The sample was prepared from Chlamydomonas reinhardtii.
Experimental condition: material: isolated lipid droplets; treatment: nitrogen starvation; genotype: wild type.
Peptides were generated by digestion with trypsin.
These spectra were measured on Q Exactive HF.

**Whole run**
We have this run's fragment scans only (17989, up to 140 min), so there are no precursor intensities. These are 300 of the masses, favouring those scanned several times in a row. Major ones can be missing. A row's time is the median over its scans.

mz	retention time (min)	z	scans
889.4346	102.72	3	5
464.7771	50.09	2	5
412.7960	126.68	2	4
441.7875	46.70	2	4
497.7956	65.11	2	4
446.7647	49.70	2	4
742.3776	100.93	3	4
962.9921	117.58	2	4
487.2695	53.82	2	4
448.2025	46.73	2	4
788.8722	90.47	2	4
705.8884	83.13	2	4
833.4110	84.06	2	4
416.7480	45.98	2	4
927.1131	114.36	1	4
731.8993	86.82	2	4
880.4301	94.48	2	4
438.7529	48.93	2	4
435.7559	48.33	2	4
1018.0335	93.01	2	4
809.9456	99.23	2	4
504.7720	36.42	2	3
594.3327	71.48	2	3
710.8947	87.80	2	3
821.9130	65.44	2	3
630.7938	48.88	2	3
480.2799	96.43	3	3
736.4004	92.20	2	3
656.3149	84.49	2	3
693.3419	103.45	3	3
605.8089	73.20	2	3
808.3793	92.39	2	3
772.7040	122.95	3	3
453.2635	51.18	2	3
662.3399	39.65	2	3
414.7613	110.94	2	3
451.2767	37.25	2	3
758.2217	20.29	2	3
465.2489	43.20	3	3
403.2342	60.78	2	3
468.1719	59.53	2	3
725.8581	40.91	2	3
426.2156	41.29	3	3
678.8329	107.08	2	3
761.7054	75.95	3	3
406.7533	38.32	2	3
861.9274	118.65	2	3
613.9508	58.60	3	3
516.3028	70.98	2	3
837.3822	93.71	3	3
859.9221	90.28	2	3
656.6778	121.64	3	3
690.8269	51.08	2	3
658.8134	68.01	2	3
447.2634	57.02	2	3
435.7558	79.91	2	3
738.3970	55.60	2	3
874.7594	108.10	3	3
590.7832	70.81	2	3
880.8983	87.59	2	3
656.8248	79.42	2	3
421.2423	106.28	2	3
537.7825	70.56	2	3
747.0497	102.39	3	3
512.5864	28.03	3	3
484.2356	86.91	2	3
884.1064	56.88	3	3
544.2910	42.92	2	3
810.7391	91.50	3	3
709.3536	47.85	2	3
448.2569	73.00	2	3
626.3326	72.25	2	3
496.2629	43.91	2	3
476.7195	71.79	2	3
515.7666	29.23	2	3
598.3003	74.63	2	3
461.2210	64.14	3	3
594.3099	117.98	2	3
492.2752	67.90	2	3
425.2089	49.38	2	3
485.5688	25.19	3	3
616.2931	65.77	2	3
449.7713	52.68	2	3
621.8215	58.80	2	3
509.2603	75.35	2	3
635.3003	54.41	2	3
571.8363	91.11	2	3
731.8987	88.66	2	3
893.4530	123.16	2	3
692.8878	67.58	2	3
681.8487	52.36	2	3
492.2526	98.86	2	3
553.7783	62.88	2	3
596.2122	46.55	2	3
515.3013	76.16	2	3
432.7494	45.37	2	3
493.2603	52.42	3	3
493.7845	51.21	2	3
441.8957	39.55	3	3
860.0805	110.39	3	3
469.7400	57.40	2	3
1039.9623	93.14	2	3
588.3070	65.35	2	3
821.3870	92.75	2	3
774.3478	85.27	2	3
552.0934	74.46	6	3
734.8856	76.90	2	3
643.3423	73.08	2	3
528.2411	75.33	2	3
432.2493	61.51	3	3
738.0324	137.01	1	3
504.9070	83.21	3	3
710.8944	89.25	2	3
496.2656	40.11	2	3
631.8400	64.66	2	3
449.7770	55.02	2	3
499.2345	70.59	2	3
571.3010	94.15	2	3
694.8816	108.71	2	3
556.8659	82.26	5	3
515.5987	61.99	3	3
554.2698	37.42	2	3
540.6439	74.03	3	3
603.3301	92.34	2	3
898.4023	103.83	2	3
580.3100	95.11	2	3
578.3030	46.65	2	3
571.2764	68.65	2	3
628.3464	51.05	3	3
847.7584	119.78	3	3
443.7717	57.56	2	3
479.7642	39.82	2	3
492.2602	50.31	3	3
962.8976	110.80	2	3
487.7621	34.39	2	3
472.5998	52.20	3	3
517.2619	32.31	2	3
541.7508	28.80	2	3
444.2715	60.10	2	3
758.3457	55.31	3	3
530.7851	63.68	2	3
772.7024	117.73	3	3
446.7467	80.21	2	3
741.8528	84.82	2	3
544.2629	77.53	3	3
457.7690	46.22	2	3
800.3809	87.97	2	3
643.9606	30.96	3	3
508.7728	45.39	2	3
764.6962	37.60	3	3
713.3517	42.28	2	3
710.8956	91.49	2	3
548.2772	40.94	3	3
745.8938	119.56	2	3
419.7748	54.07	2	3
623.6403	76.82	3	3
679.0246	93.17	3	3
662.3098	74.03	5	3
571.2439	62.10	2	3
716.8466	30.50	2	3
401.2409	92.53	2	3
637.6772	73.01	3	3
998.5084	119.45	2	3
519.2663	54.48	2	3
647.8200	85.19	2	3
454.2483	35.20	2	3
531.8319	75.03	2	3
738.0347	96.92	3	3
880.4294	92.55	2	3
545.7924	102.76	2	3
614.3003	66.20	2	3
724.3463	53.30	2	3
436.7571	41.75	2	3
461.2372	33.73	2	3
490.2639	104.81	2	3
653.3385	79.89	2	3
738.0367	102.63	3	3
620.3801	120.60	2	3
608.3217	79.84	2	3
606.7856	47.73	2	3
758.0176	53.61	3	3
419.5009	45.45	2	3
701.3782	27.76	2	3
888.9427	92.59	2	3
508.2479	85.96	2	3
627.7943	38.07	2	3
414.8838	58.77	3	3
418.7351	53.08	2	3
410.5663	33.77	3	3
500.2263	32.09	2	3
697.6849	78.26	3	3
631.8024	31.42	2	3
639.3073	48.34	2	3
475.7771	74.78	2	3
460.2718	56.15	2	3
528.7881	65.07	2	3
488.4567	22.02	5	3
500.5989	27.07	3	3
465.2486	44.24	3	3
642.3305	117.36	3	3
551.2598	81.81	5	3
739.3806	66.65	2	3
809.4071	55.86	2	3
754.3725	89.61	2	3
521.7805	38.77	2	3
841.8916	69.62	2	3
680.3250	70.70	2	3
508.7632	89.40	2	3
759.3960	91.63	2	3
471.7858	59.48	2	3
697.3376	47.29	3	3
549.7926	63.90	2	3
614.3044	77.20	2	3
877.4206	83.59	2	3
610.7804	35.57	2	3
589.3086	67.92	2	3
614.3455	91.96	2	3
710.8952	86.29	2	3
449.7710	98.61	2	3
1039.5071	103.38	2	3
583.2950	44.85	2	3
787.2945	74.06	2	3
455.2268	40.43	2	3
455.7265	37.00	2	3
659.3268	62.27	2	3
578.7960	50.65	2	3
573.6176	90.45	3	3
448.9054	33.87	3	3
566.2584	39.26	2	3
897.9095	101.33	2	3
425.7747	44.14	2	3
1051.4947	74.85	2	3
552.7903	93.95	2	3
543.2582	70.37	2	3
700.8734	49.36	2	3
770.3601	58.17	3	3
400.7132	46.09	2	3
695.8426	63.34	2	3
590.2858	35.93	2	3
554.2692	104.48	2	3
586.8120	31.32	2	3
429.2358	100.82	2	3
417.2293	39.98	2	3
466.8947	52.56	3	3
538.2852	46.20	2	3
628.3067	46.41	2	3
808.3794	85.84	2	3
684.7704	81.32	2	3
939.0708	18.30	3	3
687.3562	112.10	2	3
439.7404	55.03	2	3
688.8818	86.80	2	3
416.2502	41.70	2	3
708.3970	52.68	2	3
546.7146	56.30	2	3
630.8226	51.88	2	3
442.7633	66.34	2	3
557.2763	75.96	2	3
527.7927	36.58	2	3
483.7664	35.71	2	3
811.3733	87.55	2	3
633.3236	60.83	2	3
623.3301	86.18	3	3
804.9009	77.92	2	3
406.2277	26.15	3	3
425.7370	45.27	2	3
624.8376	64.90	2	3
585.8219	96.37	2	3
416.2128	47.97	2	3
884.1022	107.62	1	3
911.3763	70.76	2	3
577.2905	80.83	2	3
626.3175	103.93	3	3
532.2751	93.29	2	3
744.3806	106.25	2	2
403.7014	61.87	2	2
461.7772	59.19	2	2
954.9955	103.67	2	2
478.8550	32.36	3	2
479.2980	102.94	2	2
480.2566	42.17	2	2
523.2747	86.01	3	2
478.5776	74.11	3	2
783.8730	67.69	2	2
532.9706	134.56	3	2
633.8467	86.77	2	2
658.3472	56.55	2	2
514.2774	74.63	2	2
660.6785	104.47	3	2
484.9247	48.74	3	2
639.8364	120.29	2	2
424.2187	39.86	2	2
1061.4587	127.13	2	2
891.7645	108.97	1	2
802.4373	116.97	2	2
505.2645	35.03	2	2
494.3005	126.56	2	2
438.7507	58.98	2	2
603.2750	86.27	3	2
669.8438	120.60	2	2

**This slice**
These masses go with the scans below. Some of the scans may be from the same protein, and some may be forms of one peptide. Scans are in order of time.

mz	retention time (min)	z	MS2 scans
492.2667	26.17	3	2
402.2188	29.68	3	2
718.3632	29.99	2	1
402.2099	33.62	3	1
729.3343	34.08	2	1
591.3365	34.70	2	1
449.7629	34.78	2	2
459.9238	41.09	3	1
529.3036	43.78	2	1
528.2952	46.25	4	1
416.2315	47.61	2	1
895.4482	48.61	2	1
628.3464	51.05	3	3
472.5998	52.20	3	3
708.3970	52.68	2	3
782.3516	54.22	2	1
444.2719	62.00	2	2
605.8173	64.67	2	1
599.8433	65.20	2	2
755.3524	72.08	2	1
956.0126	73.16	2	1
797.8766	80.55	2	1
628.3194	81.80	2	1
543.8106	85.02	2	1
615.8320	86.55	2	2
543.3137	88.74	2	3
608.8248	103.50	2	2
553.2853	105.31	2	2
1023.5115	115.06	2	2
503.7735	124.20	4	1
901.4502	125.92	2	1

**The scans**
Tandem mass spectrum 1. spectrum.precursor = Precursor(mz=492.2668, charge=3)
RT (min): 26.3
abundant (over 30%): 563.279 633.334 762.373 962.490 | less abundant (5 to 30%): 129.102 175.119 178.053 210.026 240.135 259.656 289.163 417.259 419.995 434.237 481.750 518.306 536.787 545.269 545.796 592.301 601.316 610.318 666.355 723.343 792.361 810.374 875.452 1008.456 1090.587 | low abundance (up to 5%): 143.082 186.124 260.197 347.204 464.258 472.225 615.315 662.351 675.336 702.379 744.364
Peak assignments:
b2: 143.082
y1: 175.119
y4++: 259.656
y2: 289.163
y3: 417.259
y8++: 481.750
y4: 518.306
y9-H2O++: 536.787
y9++: 545.796
y10-H2O++: 601.316
y10++: 610.318
y5: 633.334
y12++: 702.379
y6-H2O: 744.364
y6: 762.373
y7: 875.452
y8: 962.490
y9: 1090.587
Top hit: AALEKSLEDTKNR - 0.99

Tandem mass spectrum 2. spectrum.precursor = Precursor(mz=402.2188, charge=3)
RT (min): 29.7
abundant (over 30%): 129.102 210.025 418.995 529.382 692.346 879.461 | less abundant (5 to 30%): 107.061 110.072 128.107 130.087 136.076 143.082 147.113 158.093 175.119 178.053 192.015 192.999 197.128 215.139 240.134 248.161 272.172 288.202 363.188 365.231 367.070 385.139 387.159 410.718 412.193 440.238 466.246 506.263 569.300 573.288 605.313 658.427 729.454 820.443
Against scan 1, the neutral mass is about 270.14 Da lighter. Recurring here: scan 1's b2. Shifted by that mass: scan 1's y3 to 147.113 (y1 here), y4 to 248.161 (y2 here), y5 to 363.188 (y3 here), y7 to 605.313 (y5 here), y8 to 692.346 (y6 here).
Peak assignments:
y1-H2O: 129.102
y1-NH3: 130.087
b2: 143.082
y1: 147.113
y2: 248.161
y3: 363.188
y5: 605.313
y6: 692.346
y7: 820.443
Top hit: AALEKSLEDTK - 0.99

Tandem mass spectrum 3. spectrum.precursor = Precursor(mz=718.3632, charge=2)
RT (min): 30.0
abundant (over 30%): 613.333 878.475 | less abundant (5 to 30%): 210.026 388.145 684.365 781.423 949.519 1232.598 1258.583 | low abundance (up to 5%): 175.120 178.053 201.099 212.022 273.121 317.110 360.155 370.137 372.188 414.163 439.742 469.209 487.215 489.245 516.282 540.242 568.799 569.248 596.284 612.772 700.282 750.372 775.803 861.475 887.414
Peak assignments:
int. SGGA: 273.121
b4: 317.110
a5: 360.155
b5-H2O: 370.137
b5: 388.145
y9++: 439.742
b6-H2O: 469.209
b6: 487.215
y5: 516.282
b7-H2O: 540.242
y6: 613.333
y7: 684.365
y8: 781.423
y9: 878.475
y10: 949.519
Top hit: DSGGAVAPPAPGPQSK - 0.99

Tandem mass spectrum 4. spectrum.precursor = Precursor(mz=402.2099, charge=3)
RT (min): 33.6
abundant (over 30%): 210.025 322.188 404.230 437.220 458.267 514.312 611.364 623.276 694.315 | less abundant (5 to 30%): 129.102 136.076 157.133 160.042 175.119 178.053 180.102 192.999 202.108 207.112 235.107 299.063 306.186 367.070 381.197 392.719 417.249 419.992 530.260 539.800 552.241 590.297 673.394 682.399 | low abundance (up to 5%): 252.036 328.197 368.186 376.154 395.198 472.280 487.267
Peak assignments:
y1: 175.119
y5++: 306.186
b3: 376.154
y4: 514.312
b5-CH4SO: 530.260
y5: 611.364
y6: 682.399
Top hit: LM(+15.99)DFAPPNKR - 0.99

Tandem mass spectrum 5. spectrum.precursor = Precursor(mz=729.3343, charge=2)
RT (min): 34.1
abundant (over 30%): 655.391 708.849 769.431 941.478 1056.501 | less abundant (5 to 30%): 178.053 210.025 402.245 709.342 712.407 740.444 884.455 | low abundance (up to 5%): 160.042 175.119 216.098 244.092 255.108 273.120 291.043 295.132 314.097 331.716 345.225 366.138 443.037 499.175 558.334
Peak assignments:
y1: 175.119
int. SQ: 216.098
int. QD: 244.092
int. GSQ-H2O: 255.108
int. GSQ: 273.120
y3: 345.225
y4: 402.245
b5-H2O: 499.175
y6: 558.334
y7: 655.391
y8: 712.407
y9: 769.431
y10: 884.455
y11: 941.478
y12: 1056.501
Top hit: EGSQDGN(+0.98)GGPGVGGLR - 0.99

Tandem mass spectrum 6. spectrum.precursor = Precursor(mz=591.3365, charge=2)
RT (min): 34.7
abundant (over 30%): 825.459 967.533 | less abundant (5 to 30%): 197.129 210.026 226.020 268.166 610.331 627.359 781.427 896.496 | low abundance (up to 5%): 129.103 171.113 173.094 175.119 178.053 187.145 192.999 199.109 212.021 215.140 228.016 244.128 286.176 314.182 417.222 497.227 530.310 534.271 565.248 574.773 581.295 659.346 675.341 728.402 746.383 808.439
Peak assignments:
int. PT-CO: 171.113
int. TA: 173.094
y1: 175.119
a2: 187.145
b2-H2O: 197.129
int. PT: 199.109
b2: 215.140
int. TAA: 244.128
b3-H2O: 268.166
b3: 286.176
y5++: 314.182
y3: 417.222
y4: 530.310
y5-NH3: 610.331
y5: 627.359
y6: 728.402
y7-NH3: 808.439
y7: 825.459
y8: 896.496
y9: 967.533
Top hit: ITAAPTPINQR - 0.99

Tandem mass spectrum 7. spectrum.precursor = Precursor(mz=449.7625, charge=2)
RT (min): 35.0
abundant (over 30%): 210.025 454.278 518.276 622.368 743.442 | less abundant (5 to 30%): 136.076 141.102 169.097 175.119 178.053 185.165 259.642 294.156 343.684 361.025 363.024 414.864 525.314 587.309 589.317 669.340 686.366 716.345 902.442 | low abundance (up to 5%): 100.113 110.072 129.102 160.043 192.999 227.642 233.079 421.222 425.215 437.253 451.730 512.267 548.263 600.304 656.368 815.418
Peak assignments:
y1: 175.119
a2: 185.165
y4-CH4SO++: 227.642
y4++: 259.642
y6++: 343.684
y3: 421.222
y4-CH4SO: 454.278
y4: 518.276
y5-CH4SO: 525.314
y5: 589.317
y6-CH4SO: 622.368
y6-NH3: 669.340
y6: 686.366
Top hit: VLPAPVM(+15.99)R - 0.99

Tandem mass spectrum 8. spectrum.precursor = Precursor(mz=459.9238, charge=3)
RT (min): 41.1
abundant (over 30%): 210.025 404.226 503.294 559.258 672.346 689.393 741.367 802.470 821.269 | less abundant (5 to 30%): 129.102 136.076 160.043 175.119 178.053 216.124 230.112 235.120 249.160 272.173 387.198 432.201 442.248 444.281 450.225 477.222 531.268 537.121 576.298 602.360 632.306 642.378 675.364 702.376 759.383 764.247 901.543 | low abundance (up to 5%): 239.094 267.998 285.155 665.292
Peak assignments:
y1: 175.119
b4-H2O++: 230.112
int. PH: 235.120
y3-NH3: 387.198
y3: 404.226
b4: 477.222
y4: 503.294
b5-NH3: 559.258
b5: 576.298
y5: 602.360
b6-NH3: 672.346
y6: 689.393
b7-NH3: 759.383
y7: 802.470
y8: 901.543
Top hit: QNPHVISVVTQR - 0.99

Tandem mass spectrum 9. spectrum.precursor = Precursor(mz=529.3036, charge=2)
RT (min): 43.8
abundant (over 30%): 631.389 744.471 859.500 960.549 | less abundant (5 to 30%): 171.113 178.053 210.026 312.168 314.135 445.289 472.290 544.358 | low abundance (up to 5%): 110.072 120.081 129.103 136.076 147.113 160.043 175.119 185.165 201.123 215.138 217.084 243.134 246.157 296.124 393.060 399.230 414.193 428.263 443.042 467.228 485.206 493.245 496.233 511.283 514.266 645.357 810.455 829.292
Peak assignments:
a2: 171.113
y1: 175.119
int. LS: 201.123
int. TD: 217.084
y2: 246.157
b3-H2O: 296.124
b3: 314.135
y4-NH3: 428.263
y4: 445.289
y5: 544.358
y6: 631.389
y7: 744.471
y8: 859.500
y9: 960.549
Top hit: PTDLSVAKAR - 0.99

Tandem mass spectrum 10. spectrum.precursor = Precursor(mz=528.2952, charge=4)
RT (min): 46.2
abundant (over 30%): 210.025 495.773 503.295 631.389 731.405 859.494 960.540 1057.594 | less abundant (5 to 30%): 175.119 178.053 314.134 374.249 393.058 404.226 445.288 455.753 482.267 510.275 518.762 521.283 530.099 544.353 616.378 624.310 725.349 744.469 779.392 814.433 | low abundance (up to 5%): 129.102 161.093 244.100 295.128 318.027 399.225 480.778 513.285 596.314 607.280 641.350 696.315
Compared with scan 9, the neutral mass is about 1052.56 Da heavier. Recurring here: that scan's y1, y4, y5, y6, y7, y8 and y9.
Peak assignments:
a2: 161.093
y1: 175.119
int. PTD: 314.134
y3: 374.249
y4: 445.288
y9++: 480.778
y5: 544.353
a6: 596.314
b6-NH3: 607.280
b6: 624.310
y6: 631.389
b7: 725.349
y7: 744.469
y8: 859.494
y9: 960.540
y10: 1057.594
Top hit: STAQHVTSKLPTDLSVAKAR - 0.99

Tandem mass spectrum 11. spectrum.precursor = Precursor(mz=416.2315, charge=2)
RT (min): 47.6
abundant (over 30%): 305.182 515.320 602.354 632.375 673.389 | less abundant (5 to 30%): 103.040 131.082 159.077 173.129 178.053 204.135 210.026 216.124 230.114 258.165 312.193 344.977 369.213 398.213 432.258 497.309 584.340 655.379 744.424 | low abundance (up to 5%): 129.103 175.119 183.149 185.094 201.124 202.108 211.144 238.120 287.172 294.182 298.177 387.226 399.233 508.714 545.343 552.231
Peak assignments:
y1-H2O: 129.103
a2: 131.082
b2: 159.077
int. PL-CO: 183.149
int. SP: 185.094
y4-NH3++: 201.124
y2: 204.135
int. PL: 211.144
b3: 230.114
y5++: 258.165
y3-H2O: 287.172
int. PLT-H2O: 294.182
int. SPL: 298.177
y3: 305.182
int. PLT: 312.193
int. ASPL: 369.213
y5-H2O: 497.309
y5: 515.320
y6-H2O: 584.340
y6: 602.354
y7-H2O: 655.379
y7: 673.389
y8: 744.424
Top hit: SAASPLTGK - 0.99

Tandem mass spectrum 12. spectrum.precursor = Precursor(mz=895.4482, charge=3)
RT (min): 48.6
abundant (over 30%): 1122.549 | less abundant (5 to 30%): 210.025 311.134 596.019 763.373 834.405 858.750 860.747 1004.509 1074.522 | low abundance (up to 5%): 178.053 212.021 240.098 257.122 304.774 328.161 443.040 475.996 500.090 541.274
Peak assignments:
b2-NH3: 240.098
b2: 257.122
b3-NH3: 311.134
b3: 328.161
y9: 763.373
y10: 834.405
y12: 1004.509
y26++: 1122.549
Top hit: QQALPSQAGAATGANKADGLASGSGATGAR - 0.60

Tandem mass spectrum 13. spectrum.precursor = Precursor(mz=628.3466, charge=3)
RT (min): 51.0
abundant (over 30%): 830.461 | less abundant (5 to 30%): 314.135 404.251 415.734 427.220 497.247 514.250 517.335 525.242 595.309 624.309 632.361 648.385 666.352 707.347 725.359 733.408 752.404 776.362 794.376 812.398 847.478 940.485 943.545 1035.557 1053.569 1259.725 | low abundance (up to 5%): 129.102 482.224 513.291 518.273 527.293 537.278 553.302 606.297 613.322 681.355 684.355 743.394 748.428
Compared with scan 10, the neutral mass is about 227.13 Da lighter. The peaks in common include that scan's b6 and b7. Shifted by that mass: scan 10's y6 to 404.251 (y4 here), y7 to 517.335 (y5 here), y8 to 632.361 (y6 here), y9 to 733.408 (y7 here), y10 to 830.461 (y8 here).
Peak assignments:
y1-H2O: 129.102
int. PTD: 314.135
y4: 404.251
y8++: 415.734
int. LPTD: 427.220
a5: 497.247
int. PTDLS: 514.250
y5: 517.335
b5: 525.242
b10++: 527.293
b6-H2O: 606.297
int. PTDLSV: 613.322
b6: 624.309
y6: 632.361
b7-H2O: 707.347
b7: 725.359
y7: 733.408
y14++: 748.428
b8-H2O: 794.376
y8: 830.461
b9: 940.485
y9: 943.545
b10-H2O: 1035.557
b10: 1053.569
y12: 1259.725
Top hit: STAQHVTSKLPTDLSVAK - 0.99

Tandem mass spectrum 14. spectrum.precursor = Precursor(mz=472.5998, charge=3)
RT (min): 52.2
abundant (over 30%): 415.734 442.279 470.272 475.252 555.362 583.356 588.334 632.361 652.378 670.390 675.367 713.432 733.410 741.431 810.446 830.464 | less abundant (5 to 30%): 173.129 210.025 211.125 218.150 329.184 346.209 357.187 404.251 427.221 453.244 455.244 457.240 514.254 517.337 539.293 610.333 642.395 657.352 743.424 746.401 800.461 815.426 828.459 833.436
Peak assignments:
y2: 218.150
y3-NH3: 329.184
y3: 346.209
b3: 357.187
a4: 442.279
b4-NH3: 453.244
y4-H2O: 457.240
b4: 470.272
y4: 475.252
a5: 555.362
b5: 583.356
y5: 588.334
a6: 642.395
b6-H2O: 652.378
y6-H2O: 657.352
b6: 670.390
y6: 675.367
a7: 713.432
b7: 741.431
y7: 746.401
a8: 800.461
b8-H2O: 810.446
y8-H2O: 815.426
b8: 828.459
y8: 833.436
Top hit: ARELLSASLEQAK - 0.99
Probable co-eluting peptide: LPTDLSVAK, 2+, precursor 472.28. Ions: y4 404.251, b4 427.221, y5 517.337, y6 632.361, y7 733.410, y8 830.464

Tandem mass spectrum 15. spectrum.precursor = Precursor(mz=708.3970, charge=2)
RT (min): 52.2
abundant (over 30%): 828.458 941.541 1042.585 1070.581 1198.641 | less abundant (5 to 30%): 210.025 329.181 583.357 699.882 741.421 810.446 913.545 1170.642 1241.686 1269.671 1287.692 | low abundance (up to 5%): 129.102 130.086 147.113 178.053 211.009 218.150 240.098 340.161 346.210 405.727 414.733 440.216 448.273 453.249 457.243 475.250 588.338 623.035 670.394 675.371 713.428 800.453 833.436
Same neutral mass as scan 14, at another charge and at about the same time. Recurring here: that scan's b7, b8, y2, y3, y4, y5, y6 and y8.
Peak assignments:
y1-H2O: 129.102
y1-NH3: 130.086
y1: 147.113
y2: 218.150
y3-NH3: 329.181
b3-NH3: 340.161
y3: 346.210
b8-H2O++: 405.727
b8++: 414.733
b4-NH3: 453.249
y4-H2O: 457.243
y4: 475.250
b5: 583.357
y5: 588.338
b6: 670.394
y6: 675.371
parent-NH3++: 699.882
a7: 713.428
b7: 741.421
b8-H2O: 810.446
b8: 828.458
y8: 833.436
a9: 913.545
b9: 941.541
y10-NH3: 1042.585
b10: 1070.581
y11-H2O: 1170.642
b11: 1198.641
a12: 1241.686
b12: 1269.671
Top hit: ARELLSASLEQAK - 0.99

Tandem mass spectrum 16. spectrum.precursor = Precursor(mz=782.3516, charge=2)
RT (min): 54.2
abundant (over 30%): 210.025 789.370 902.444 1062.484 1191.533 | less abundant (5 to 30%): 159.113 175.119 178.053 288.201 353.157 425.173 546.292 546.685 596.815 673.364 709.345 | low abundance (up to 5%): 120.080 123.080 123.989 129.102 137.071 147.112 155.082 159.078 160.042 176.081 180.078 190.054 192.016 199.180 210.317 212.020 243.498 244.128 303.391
Peak assignments:
a2: 159.113
y1: 175.119
b3: 244.128
y2: 288.201
y4: 546.292
y6: 789.370
y7: 902.444
y8: 1062.484
y9: 1191.533
Top hit: SVGEEC(+57.02)INEEELR - 0.99

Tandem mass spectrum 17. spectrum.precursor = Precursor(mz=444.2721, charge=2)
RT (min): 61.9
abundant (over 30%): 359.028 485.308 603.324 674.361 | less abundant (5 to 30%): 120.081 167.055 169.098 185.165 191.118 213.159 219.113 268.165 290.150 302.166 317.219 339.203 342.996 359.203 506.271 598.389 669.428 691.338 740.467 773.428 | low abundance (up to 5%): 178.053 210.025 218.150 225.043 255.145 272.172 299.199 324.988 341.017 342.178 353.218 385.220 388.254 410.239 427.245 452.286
Peak assignments:
imm. F: 120.081
a2: 191.118
y2: 218.150
b2: 219.113
int. PAV: 268.165
b3: 290.150
y3: 317.219
int. PAVA: 339.203
int. AAIP: 353.218
b4-H2O: 385.220
y4: 388.254
y5: 485.308
y6: 598.389
y7: 669.428
y8: 740.467
Top hit: FAAIPAVAK - 0.99
Probable co-eluting peptide: LVAPFSPR, 2+, precursor 443.76. Ions: b2 213.159, y2 272.172, y3 359.203, y4 506.271, y5 603.324, y6 674.361, y7 773.428

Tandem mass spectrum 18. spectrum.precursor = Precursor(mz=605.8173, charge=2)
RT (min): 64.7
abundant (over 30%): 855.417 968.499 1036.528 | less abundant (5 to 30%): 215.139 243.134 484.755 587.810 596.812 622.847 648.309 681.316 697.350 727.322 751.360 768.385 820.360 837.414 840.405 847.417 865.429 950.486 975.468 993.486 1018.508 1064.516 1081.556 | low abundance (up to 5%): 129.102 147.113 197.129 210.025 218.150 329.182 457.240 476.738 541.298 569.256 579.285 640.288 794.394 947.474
Compared with scan 15, this peptide measures about 205.16 Da lighter. The peaks in common include that scan's y1 and y2. Moved by the same mass: scan 15's b10 to 865.429 (b8 here), b11 to 993.486 (b9 here), b12 to 1064.516 (b10 here).
Peak assignments:
y1-H2O: 129.102
y1: 147.113
a2: 215.139
y2: 218.150
b2: 243.134
y3-NH3: 329.182
y9++: 484.755
y10++: 541.298
parent-H2O++: 596.812
y6: 697.350
y7-NH3: 751.360
y7: 768.385
y8-H2O: 837.414
b8-H2O: 847.417
y8: 855.417
b8: 865.429
y9-H2O: 950.486
y9: 968.499
b9-H2O: 975.468
b9: 993.486
a10: 1036.528
b10: 1064.516
Top hit: ELLSASLEQAK and a sodium ion in place of a proton (+21.982 Da), position not fixed by the fragments - 0.90

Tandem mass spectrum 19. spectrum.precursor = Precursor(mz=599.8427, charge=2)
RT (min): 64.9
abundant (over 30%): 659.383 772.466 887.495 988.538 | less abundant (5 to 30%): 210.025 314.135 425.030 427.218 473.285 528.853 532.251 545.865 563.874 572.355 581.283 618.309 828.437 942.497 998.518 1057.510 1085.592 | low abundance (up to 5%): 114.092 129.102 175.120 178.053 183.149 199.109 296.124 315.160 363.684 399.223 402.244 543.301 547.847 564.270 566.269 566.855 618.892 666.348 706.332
Peak assignments:
y1: 175.120
a2: 183.149
int. PT: 199.109
int. PTD-H2O: 296.124
int. PTD: 314.135
a4: 399.223
y3: 402.244
b4: 427.218
y4: 473.285
y10++: 543.301
y5: 572.355
y6: 659.383
y7: 772.466
y8: 887.495
y9: 988.538
y10: 1085.592
Top hit: LPTDLSVAK(+27.99)AR - 0.90

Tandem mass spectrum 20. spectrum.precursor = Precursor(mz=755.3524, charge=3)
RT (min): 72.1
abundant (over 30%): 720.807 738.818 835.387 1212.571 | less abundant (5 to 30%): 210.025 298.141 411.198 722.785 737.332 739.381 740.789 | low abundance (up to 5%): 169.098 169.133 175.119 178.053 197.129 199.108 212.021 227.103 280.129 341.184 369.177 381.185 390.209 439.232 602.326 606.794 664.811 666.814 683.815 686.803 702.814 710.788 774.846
Peak assignments:
b2: 169.098
int. PV-CO: 169.133
y1: 175.119
int. PV: 197.129
int. PE-CO: 199.108
int. PE: 227.103
b3-H2O: 280.129
b3: 298.141
a4: 341.184
b4: 369.177
y6: 602.326
y11++: 606.794
y12++: 686.803
y13++: 737.332
y7: 739.381
y15++: 835.387
y11: 1212.571
Top hit: APEAPEPVTC(+57.02)PNFDHGAALDR - 0.99

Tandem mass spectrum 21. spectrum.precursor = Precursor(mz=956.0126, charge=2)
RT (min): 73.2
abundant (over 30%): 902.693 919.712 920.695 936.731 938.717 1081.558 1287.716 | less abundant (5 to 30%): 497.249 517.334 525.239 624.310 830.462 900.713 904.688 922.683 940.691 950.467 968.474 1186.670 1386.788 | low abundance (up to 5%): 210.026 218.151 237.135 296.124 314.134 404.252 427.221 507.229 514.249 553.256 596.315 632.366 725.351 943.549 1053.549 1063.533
Relative to scan 13, the neutral mass is about 27.99 Da heavier. Recurring here: scan 13's b5, b6, b7, y4, y5, y6, y8 and y9. Moved by the same mass: scan 13's b9 to 968.474, b10 to 1081.558, y12 to 1287.716.
Peak assignments:
y2: 218.151
int. PTD-H2O: 296.124
int. PTD: 314.134
y4: 404.252
int. LPTD: 427.221
a5: 497.249
b5-H2O: 507.229
int. PTDLS: 514.249
y5: 517.334
b5: 525.239
a6: 596.315
b6: 624.310
y6: 632.366
b7: 725.351
y8: 830.462
y9: 943.549
b9-H2O: 950.467
b9: 968.474
b10-H2O: 1063.533
b10: 1081.558
y11: 1186.670
y12: 1287.716
y13: 1386.788
Top hit: STAQHVTS(+27.99)KLPTDLSVAK - 0.70; alternatively STAQHVTSK(+27.99)LPTDLSVAK - 0.20

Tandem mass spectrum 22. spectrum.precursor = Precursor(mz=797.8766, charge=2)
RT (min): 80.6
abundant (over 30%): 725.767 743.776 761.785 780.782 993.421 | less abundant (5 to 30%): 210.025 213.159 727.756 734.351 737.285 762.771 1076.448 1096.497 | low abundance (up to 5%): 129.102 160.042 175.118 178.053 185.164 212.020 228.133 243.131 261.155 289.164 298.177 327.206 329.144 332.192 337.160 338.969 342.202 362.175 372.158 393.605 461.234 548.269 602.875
Peak assignments:
y1-H2O: 129.102
a2: 185.164
b2: 213.159
y3: 261.155
y4: 332.192
b3: 342.202
y5: 461.234
y6: 548.269
y7: 734.351
y10: 993.421
Top hit: VLELM(+15.99)GSDWSEAGGK - 0.99

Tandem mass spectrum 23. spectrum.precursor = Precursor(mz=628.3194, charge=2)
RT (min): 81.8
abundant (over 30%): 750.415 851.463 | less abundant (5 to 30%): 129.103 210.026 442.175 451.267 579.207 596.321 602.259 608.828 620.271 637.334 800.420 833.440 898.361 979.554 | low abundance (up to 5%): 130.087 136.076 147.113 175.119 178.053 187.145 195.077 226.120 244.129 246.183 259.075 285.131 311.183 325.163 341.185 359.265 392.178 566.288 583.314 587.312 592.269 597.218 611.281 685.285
Peak assignments:
imm. Y: 136.076
y1: 175.119
b2-H2O: 259.075
b3-CH4SO: 341.185
y3: 451.267
y4: 566.288
parent-CH4SO++: 596.321
y5: 637.334
y6: 750.415
y7: 851.463
y8: 979.554
Top hit: (+42.01)-SM(+15.99)KTLADYIR - 0.99

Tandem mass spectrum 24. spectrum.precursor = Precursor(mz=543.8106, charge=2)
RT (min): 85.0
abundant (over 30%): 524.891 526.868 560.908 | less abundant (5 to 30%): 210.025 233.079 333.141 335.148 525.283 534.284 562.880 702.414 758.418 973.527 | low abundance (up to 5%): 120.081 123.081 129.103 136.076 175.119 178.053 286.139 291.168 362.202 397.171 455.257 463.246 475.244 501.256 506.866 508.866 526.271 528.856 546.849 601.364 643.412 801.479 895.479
Peak assignments:
y1: 175.119
b3: 286.139
y5: 601.364
y6: 702.414
y7: 801.479
y9: 973.527
Top hit: LGDVTLEALR - 0.90

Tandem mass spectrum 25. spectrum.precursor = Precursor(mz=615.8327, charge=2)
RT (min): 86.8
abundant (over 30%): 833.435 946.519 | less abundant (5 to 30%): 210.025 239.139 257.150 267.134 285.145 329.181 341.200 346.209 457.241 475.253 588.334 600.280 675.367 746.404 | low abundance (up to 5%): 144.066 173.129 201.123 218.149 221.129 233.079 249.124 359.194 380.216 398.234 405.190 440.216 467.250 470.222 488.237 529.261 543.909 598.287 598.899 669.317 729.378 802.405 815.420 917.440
Relative to scan 14, this peptide measures about 185.13 Da lighter. Shared peaks include that scan's y2, y3, y4, y5, y6, y7 and y8. Shifted by that mass: that scan's b4 to 285.145 (b2 here).
Peak assignments:
a1: 144.066
y2-NH3: 201.123
y2: 218.149
a2: 257.150
b2-H2O: 267.134
b2: 285.145
y3-NH3: 329.181
y3: 346.209
int. LSAS: 359.194
b3-H2O: 380.216
y4-H2O: 457.241
b4-H2O: 467.250
y4: 475.253
y5: 588.334
y6: 675.367
y7-NH3: 729.378
y7: 746.404
y8-H2O: 815.420
y8: 833.435
y9: 946.519
Top hit: (+42.01)-ELLSASLEQAK - 0.80

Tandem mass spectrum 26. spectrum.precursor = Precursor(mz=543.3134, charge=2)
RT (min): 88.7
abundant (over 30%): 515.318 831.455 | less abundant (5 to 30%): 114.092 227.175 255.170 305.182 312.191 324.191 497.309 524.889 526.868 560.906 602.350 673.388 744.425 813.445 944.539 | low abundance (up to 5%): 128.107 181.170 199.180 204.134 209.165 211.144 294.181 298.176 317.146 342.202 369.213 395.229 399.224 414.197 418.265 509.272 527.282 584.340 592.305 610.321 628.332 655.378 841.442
Compared with scan 11, the neutral mass is about 254.16 Da heavier. The peaks in common include that scan's y2, y3, y5, y6, y7 and y8.
Peak assignments:
a1: 114.092
y2: 204.134
int. PL: 211.144
a2: 227.175
b2: 255.170
int. PLT-H2O: 294.181
int. SPL: 298.176
y3: 305.182
int. PLT: 312.191
int. SAAS: 317.146
b3-H2O: 324.191
b3: 342.202
int. ASPL: 369.213
b4-H2O: 395.229
int. SPLT: 399.224
y4: 418.265
y5-H2O: 497.309
y5: 515.318
y6-H2O: 584.340
y6: 602.350
y7-H2O: 655.378
y7: 673.388
y8: 744.425
y9-H2O: 813.445
y9: 831.455
y10: 944.539
Top hit: (+42.01)-VLSAASPLTGK - 0.80

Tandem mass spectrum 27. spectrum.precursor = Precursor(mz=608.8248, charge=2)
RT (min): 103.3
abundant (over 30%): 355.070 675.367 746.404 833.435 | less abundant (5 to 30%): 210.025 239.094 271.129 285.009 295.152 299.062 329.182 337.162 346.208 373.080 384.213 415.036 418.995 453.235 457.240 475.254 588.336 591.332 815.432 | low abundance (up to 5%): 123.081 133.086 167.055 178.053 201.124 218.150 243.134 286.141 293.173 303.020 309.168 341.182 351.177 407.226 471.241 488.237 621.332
Compared with scan 14, the neutral mass is about 199.14 Da lighter. Recurring here: scan 14's y2, y3, y4, y5, y6, y7 and y8. Shifted by that mass: that scan's b4 to 271.129 (b2 here), b5 to 384.213 (b3 here), b6 to 471.241 (b4 here).
Peak assignments:
y2-NH3: 201.124
y2: 218.150
a2: 243.134
b2: 271.129
y3-NH3: 329.182
y3: 346.208
b3: 384.213
b4-H2O: 453.235
y4-H2O: 457.240
b4: 471.241
y4: 475.254
y5: 588.336
y6: 675.367
y7: 746.404
y8-H2O: 815.432
y8: 833.435
Top hit: (+27.99)-ELLSASLEQAK - 0.90

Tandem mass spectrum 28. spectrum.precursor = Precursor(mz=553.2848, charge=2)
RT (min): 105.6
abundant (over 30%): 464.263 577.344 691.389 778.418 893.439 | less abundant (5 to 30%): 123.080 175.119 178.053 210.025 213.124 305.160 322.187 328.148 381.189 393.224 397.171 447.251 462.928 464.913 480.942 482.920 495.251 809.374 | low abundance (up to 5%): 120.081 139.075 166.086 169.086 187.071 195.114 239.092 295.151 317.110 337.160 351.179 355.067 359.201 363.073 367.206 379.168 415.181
Peak assignments:
imm. F: 120.081
y1: 175.119
int. AD: 187.071
b2-H2O: 195.114
b2: 213.124
y2-NH3: 305.160
int. DSN: 317.110
y2: 322.187
b3: 328.148
y3: 393.224
b4-H2O: 397.171
b4: 415.181
y4: 464.263
y5: 577.344
y6: 691.389
y7: 778.418
y8: 893.439
Top hit: (+27.99)-LADSNIAAFR - 0.90

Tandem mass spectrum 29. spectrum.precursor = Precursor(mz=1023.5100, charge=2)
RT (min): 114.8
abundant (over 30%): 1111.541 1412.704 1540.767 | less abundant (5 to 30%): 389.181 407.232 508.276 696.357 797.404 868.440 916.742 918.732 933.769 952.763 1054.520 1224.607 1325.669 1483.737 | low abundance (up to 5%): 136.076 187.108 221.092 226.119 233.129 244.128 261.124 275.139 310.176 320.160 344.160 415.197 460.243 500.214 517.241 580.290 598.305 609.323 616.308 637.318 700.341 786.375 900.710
Peak assignments:
imm. Y: 136.076
int. VS: 187.108
b2: 221.092
int. GVS-H2O: 226.119
int. PY-CO: 233.129
int. GVS: 244.128
int. PY: 261.124
y2: 310.176
b3: 320.160
b4-H2O: 389.181
y3: 407.232
y4: 508.276
y5: 609.323
b7-H2O: 616.308
y6: 696.357
y7: 797.404
y8: 868.440
y9: 1054.520
y10: 1111.541
y12: 1325.669
y13: 1412.704
y14: 1483.737
y15: 1540.767
Top hit: YGVSVGASTLGWATSTTPYK - 0.99

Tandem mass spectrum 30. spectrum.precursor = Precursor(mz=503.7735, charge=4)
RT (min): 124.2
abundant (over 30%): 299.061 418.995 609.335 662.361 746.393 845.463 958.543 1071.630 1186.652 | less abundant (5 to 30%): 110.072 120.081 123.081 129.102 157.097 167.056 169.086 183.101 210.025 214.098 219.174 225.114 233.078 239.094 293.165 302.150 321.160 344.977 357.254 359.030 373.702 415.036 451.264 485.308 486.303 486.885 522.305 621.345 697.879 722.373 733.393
Peak assignments:
imm. H: 110.072
imm. F: 120.081
a2: 129.102
b2: 157.097
y2-NH3: 321.160
y6++: 373.702
y3: 451.264
y4: 522.305
y5: 609.335
y11++: 662.361
y12++: 697.879
y13++: 733.393
y6: 746.393
y7: 845.463
y8: 958.543
y9: 1071.630
y10: 1186.652
Top hit: GVAAFTAAHDLLVHSALYR - 0.99

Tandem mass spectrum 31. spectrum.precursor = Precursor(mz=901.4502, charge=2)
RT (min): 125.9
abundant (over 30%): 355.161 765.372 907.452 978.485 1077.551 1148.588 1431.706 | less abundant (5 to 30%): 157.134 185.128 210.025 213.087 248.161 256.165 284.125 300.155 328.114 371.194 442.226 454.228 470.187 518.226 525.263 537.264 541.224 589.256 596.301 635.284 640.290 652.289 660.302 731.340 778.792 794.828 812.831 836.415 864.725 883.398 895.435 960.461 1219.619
Peak assignments:
a2: 157.134
b2: 185.128
int. DP: 213.087
y2: 248.161
b3: 256.165
int. ADP: 284.125
int. LAD: 300.155
int. DPD: 328.114
int. PDAA: 355.161
b4: 371.194
int. PDAAV: 454.228
int. LDAW(+31.99): 518.226
int. PDAAVA: 525.263
y4: 537.264
y5: 652.289
y6: 765.372
y7: 836.415
b10: 895.435
y8: 907.452
y9-H2O: 960.461
y9: 978.485
y10: 1077.551
y11: 1148.588
y12: 1219.619
y14: 1431.706
Top hit: ALADPDAAVAAALDAW(+31.99)TK - 0.90

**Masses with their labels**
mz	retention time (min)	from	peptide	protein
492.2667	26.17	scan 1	AALEKSLEDTKNR	KRT9 of Homo sapiens (or a close relative), a contaminant
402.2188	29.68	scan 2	AALEKSLEDTK	KRT9 of Homo sapiens (or a close relative), a contaminant
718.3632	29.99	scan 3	DSGGAVAPPAPGPQSK	Protein kinase domain-containing protein (A0A2K3DXF0)
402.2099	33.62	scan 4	LM(+15.99)DFAPPNKR	Uncharacterized protein (A8IP37)
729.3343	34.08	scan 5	EGSQDGN(+0.98)GGPGVGGLR	AB hydrolase-1 domain-containing protein (A0A2K3D289)
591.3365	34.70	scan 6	ITAAPTPINQR	AB hydrolase-1 domain-containing protein (A0A2K3D289)
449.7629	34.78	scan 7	VLPAPVM(+15.99)R	UBX domain-containing protein (A0A2K3DZI1)
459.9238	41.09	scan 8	QNPHVISVVTQR	AB hydrolase-1 domain-containing protein (A0A2K3D289)
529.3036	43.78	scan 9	PTDLSVAKAR	Uncharacterized protein (A0A2K3DF70)
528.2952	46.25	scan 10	STAQHVTSKLPTDLSVAKAR	Uncharacterized protein (A0A2K3DF70)
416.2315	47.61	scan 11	SAASPLTGK	Uncharacterized protein (A0A2K3DF70)
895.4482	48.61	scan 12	QQALPSQAGAATGANKADGLASGSGATGAR (uncertain)	Protein kinase domain-containing protein (A0A2K3DXF0), if the peptide is right
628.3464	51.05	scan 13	STAQHVTSKLPTDLSVAK	Uncharacterized protein (A0A2K3DF70)
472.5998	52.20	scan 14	ARELLSASLEQAK	Uncharacterized protein (A0A2K3DF70)
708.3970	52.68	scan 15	ARELLSASLEQAK	Uncharacterized protein (A0A2K3DF70)
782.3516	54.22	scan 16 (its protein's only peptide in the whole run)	SVGEEC(+57.02)INEEELR	tyrosine--tRNA ligase (A0A2K3DVA7) (rests on one peptide)
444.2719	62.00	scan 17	FAAIPAVAK	Uncharacterized protein (A0A2K3DF70)
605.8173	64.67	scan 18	ELLSASLEQAK and a sodium ion in place of a proton (+21.982 Da), position not fixed by the fragments	Uncharacterized protein (A0A2K3DF70)
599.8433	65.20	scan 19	LPTDLSVAK(+27.99)AR	Uncharacterized protein (A0A2K3DF70)
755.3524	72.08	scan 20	APEAPEPVTC(+57.02)PNFDHGAALDR	Peptidase M20 dimerisation domain-containing protein (A8IKB4)
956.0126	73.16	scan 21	STAQHVTS(+27.99)KLPTDLSVAK (site uncertain)	Uncharacterized protein (A0A2K3DF70)
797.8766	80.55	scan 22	VLELM(+15.99)GSDWSEAGGK	Peptidase M20 dimerisation domain-containing protein (A8IKB4)
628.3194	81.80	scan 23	(+42.01)-SM(+15.99)KTLADYIR	Uncharacterized protein (A8JA22)
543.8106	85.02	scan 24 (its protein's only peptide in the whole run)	LGDVTLEALR	Cytochrome b5 heme-binding domain-containing protein (A0A2K3E7J0) (rests on one peptide)
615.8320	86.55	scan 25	(+42.01)-ELLSASLEQAK (uncertain)	Uncharacterized protein (A0A2K3DF70), if the peptide is right
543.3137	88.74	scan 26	(+42.01)-VLSAASPLTGK (uncertain)	Uncharacterized protein (A0A2K3DF70), if the peptide is right
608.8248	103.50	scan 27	(+27.99)-ELLSASLEQAK	Uncharacterized protein (A0A2K3DF70)
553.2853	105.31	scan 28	(+27.99)-LADSNIAAFR	Uncharacterized protein (A0A2K3DF70)
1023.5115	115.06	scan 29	YGVSVGASTLGWATSTTPYK	Uncharacterized protein (A0A2K3DF70)
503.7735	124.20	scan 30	GVAAFTAAHDLLVHSALYR	Uncharacterized protein (A0A2K3DF70)
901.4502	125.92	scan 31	ALADPDAAVAAALDAW(+31.99)TK	Uncharacterized protein (A0A2K3DF70)

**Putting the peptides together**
- Scans 1 and 2: 2 peptides of Keratin, type I cytoskeletal 9 (KRT9, P35527, Homo sapiens), a common contaminant. These scans cover residues 392-404 of its 623 residues.
- Scans 5, 6 and 8: 3 peptides of AB hydrolase-1 domain-containing protein (CHLRE_12g489200v5, A0A2K3D289). These scans cover residues 45-55, 525-536 and 597-612 of its 622 residues.
- Scans 9, 10, 11, 13, 14, 15, 17, 18, 19, 21, 27, 28, 29, 30 and 31: 12 peptides of Uncharacterized protein (CHLRE_09g405500v5, A0A2K3DF70). These scans cover residues 98-107, 119-176 and 179-226 of its 255 residues. Scans 25 and 26 may belong here too.
- Scans 20 and 22: 2 peptides of Peptidase M20 dimerisation domain-containing protein (CHLRE_12g508500v5, A8IKB4). These scans cover residues 33-53 and 515-529 of its 537 residues.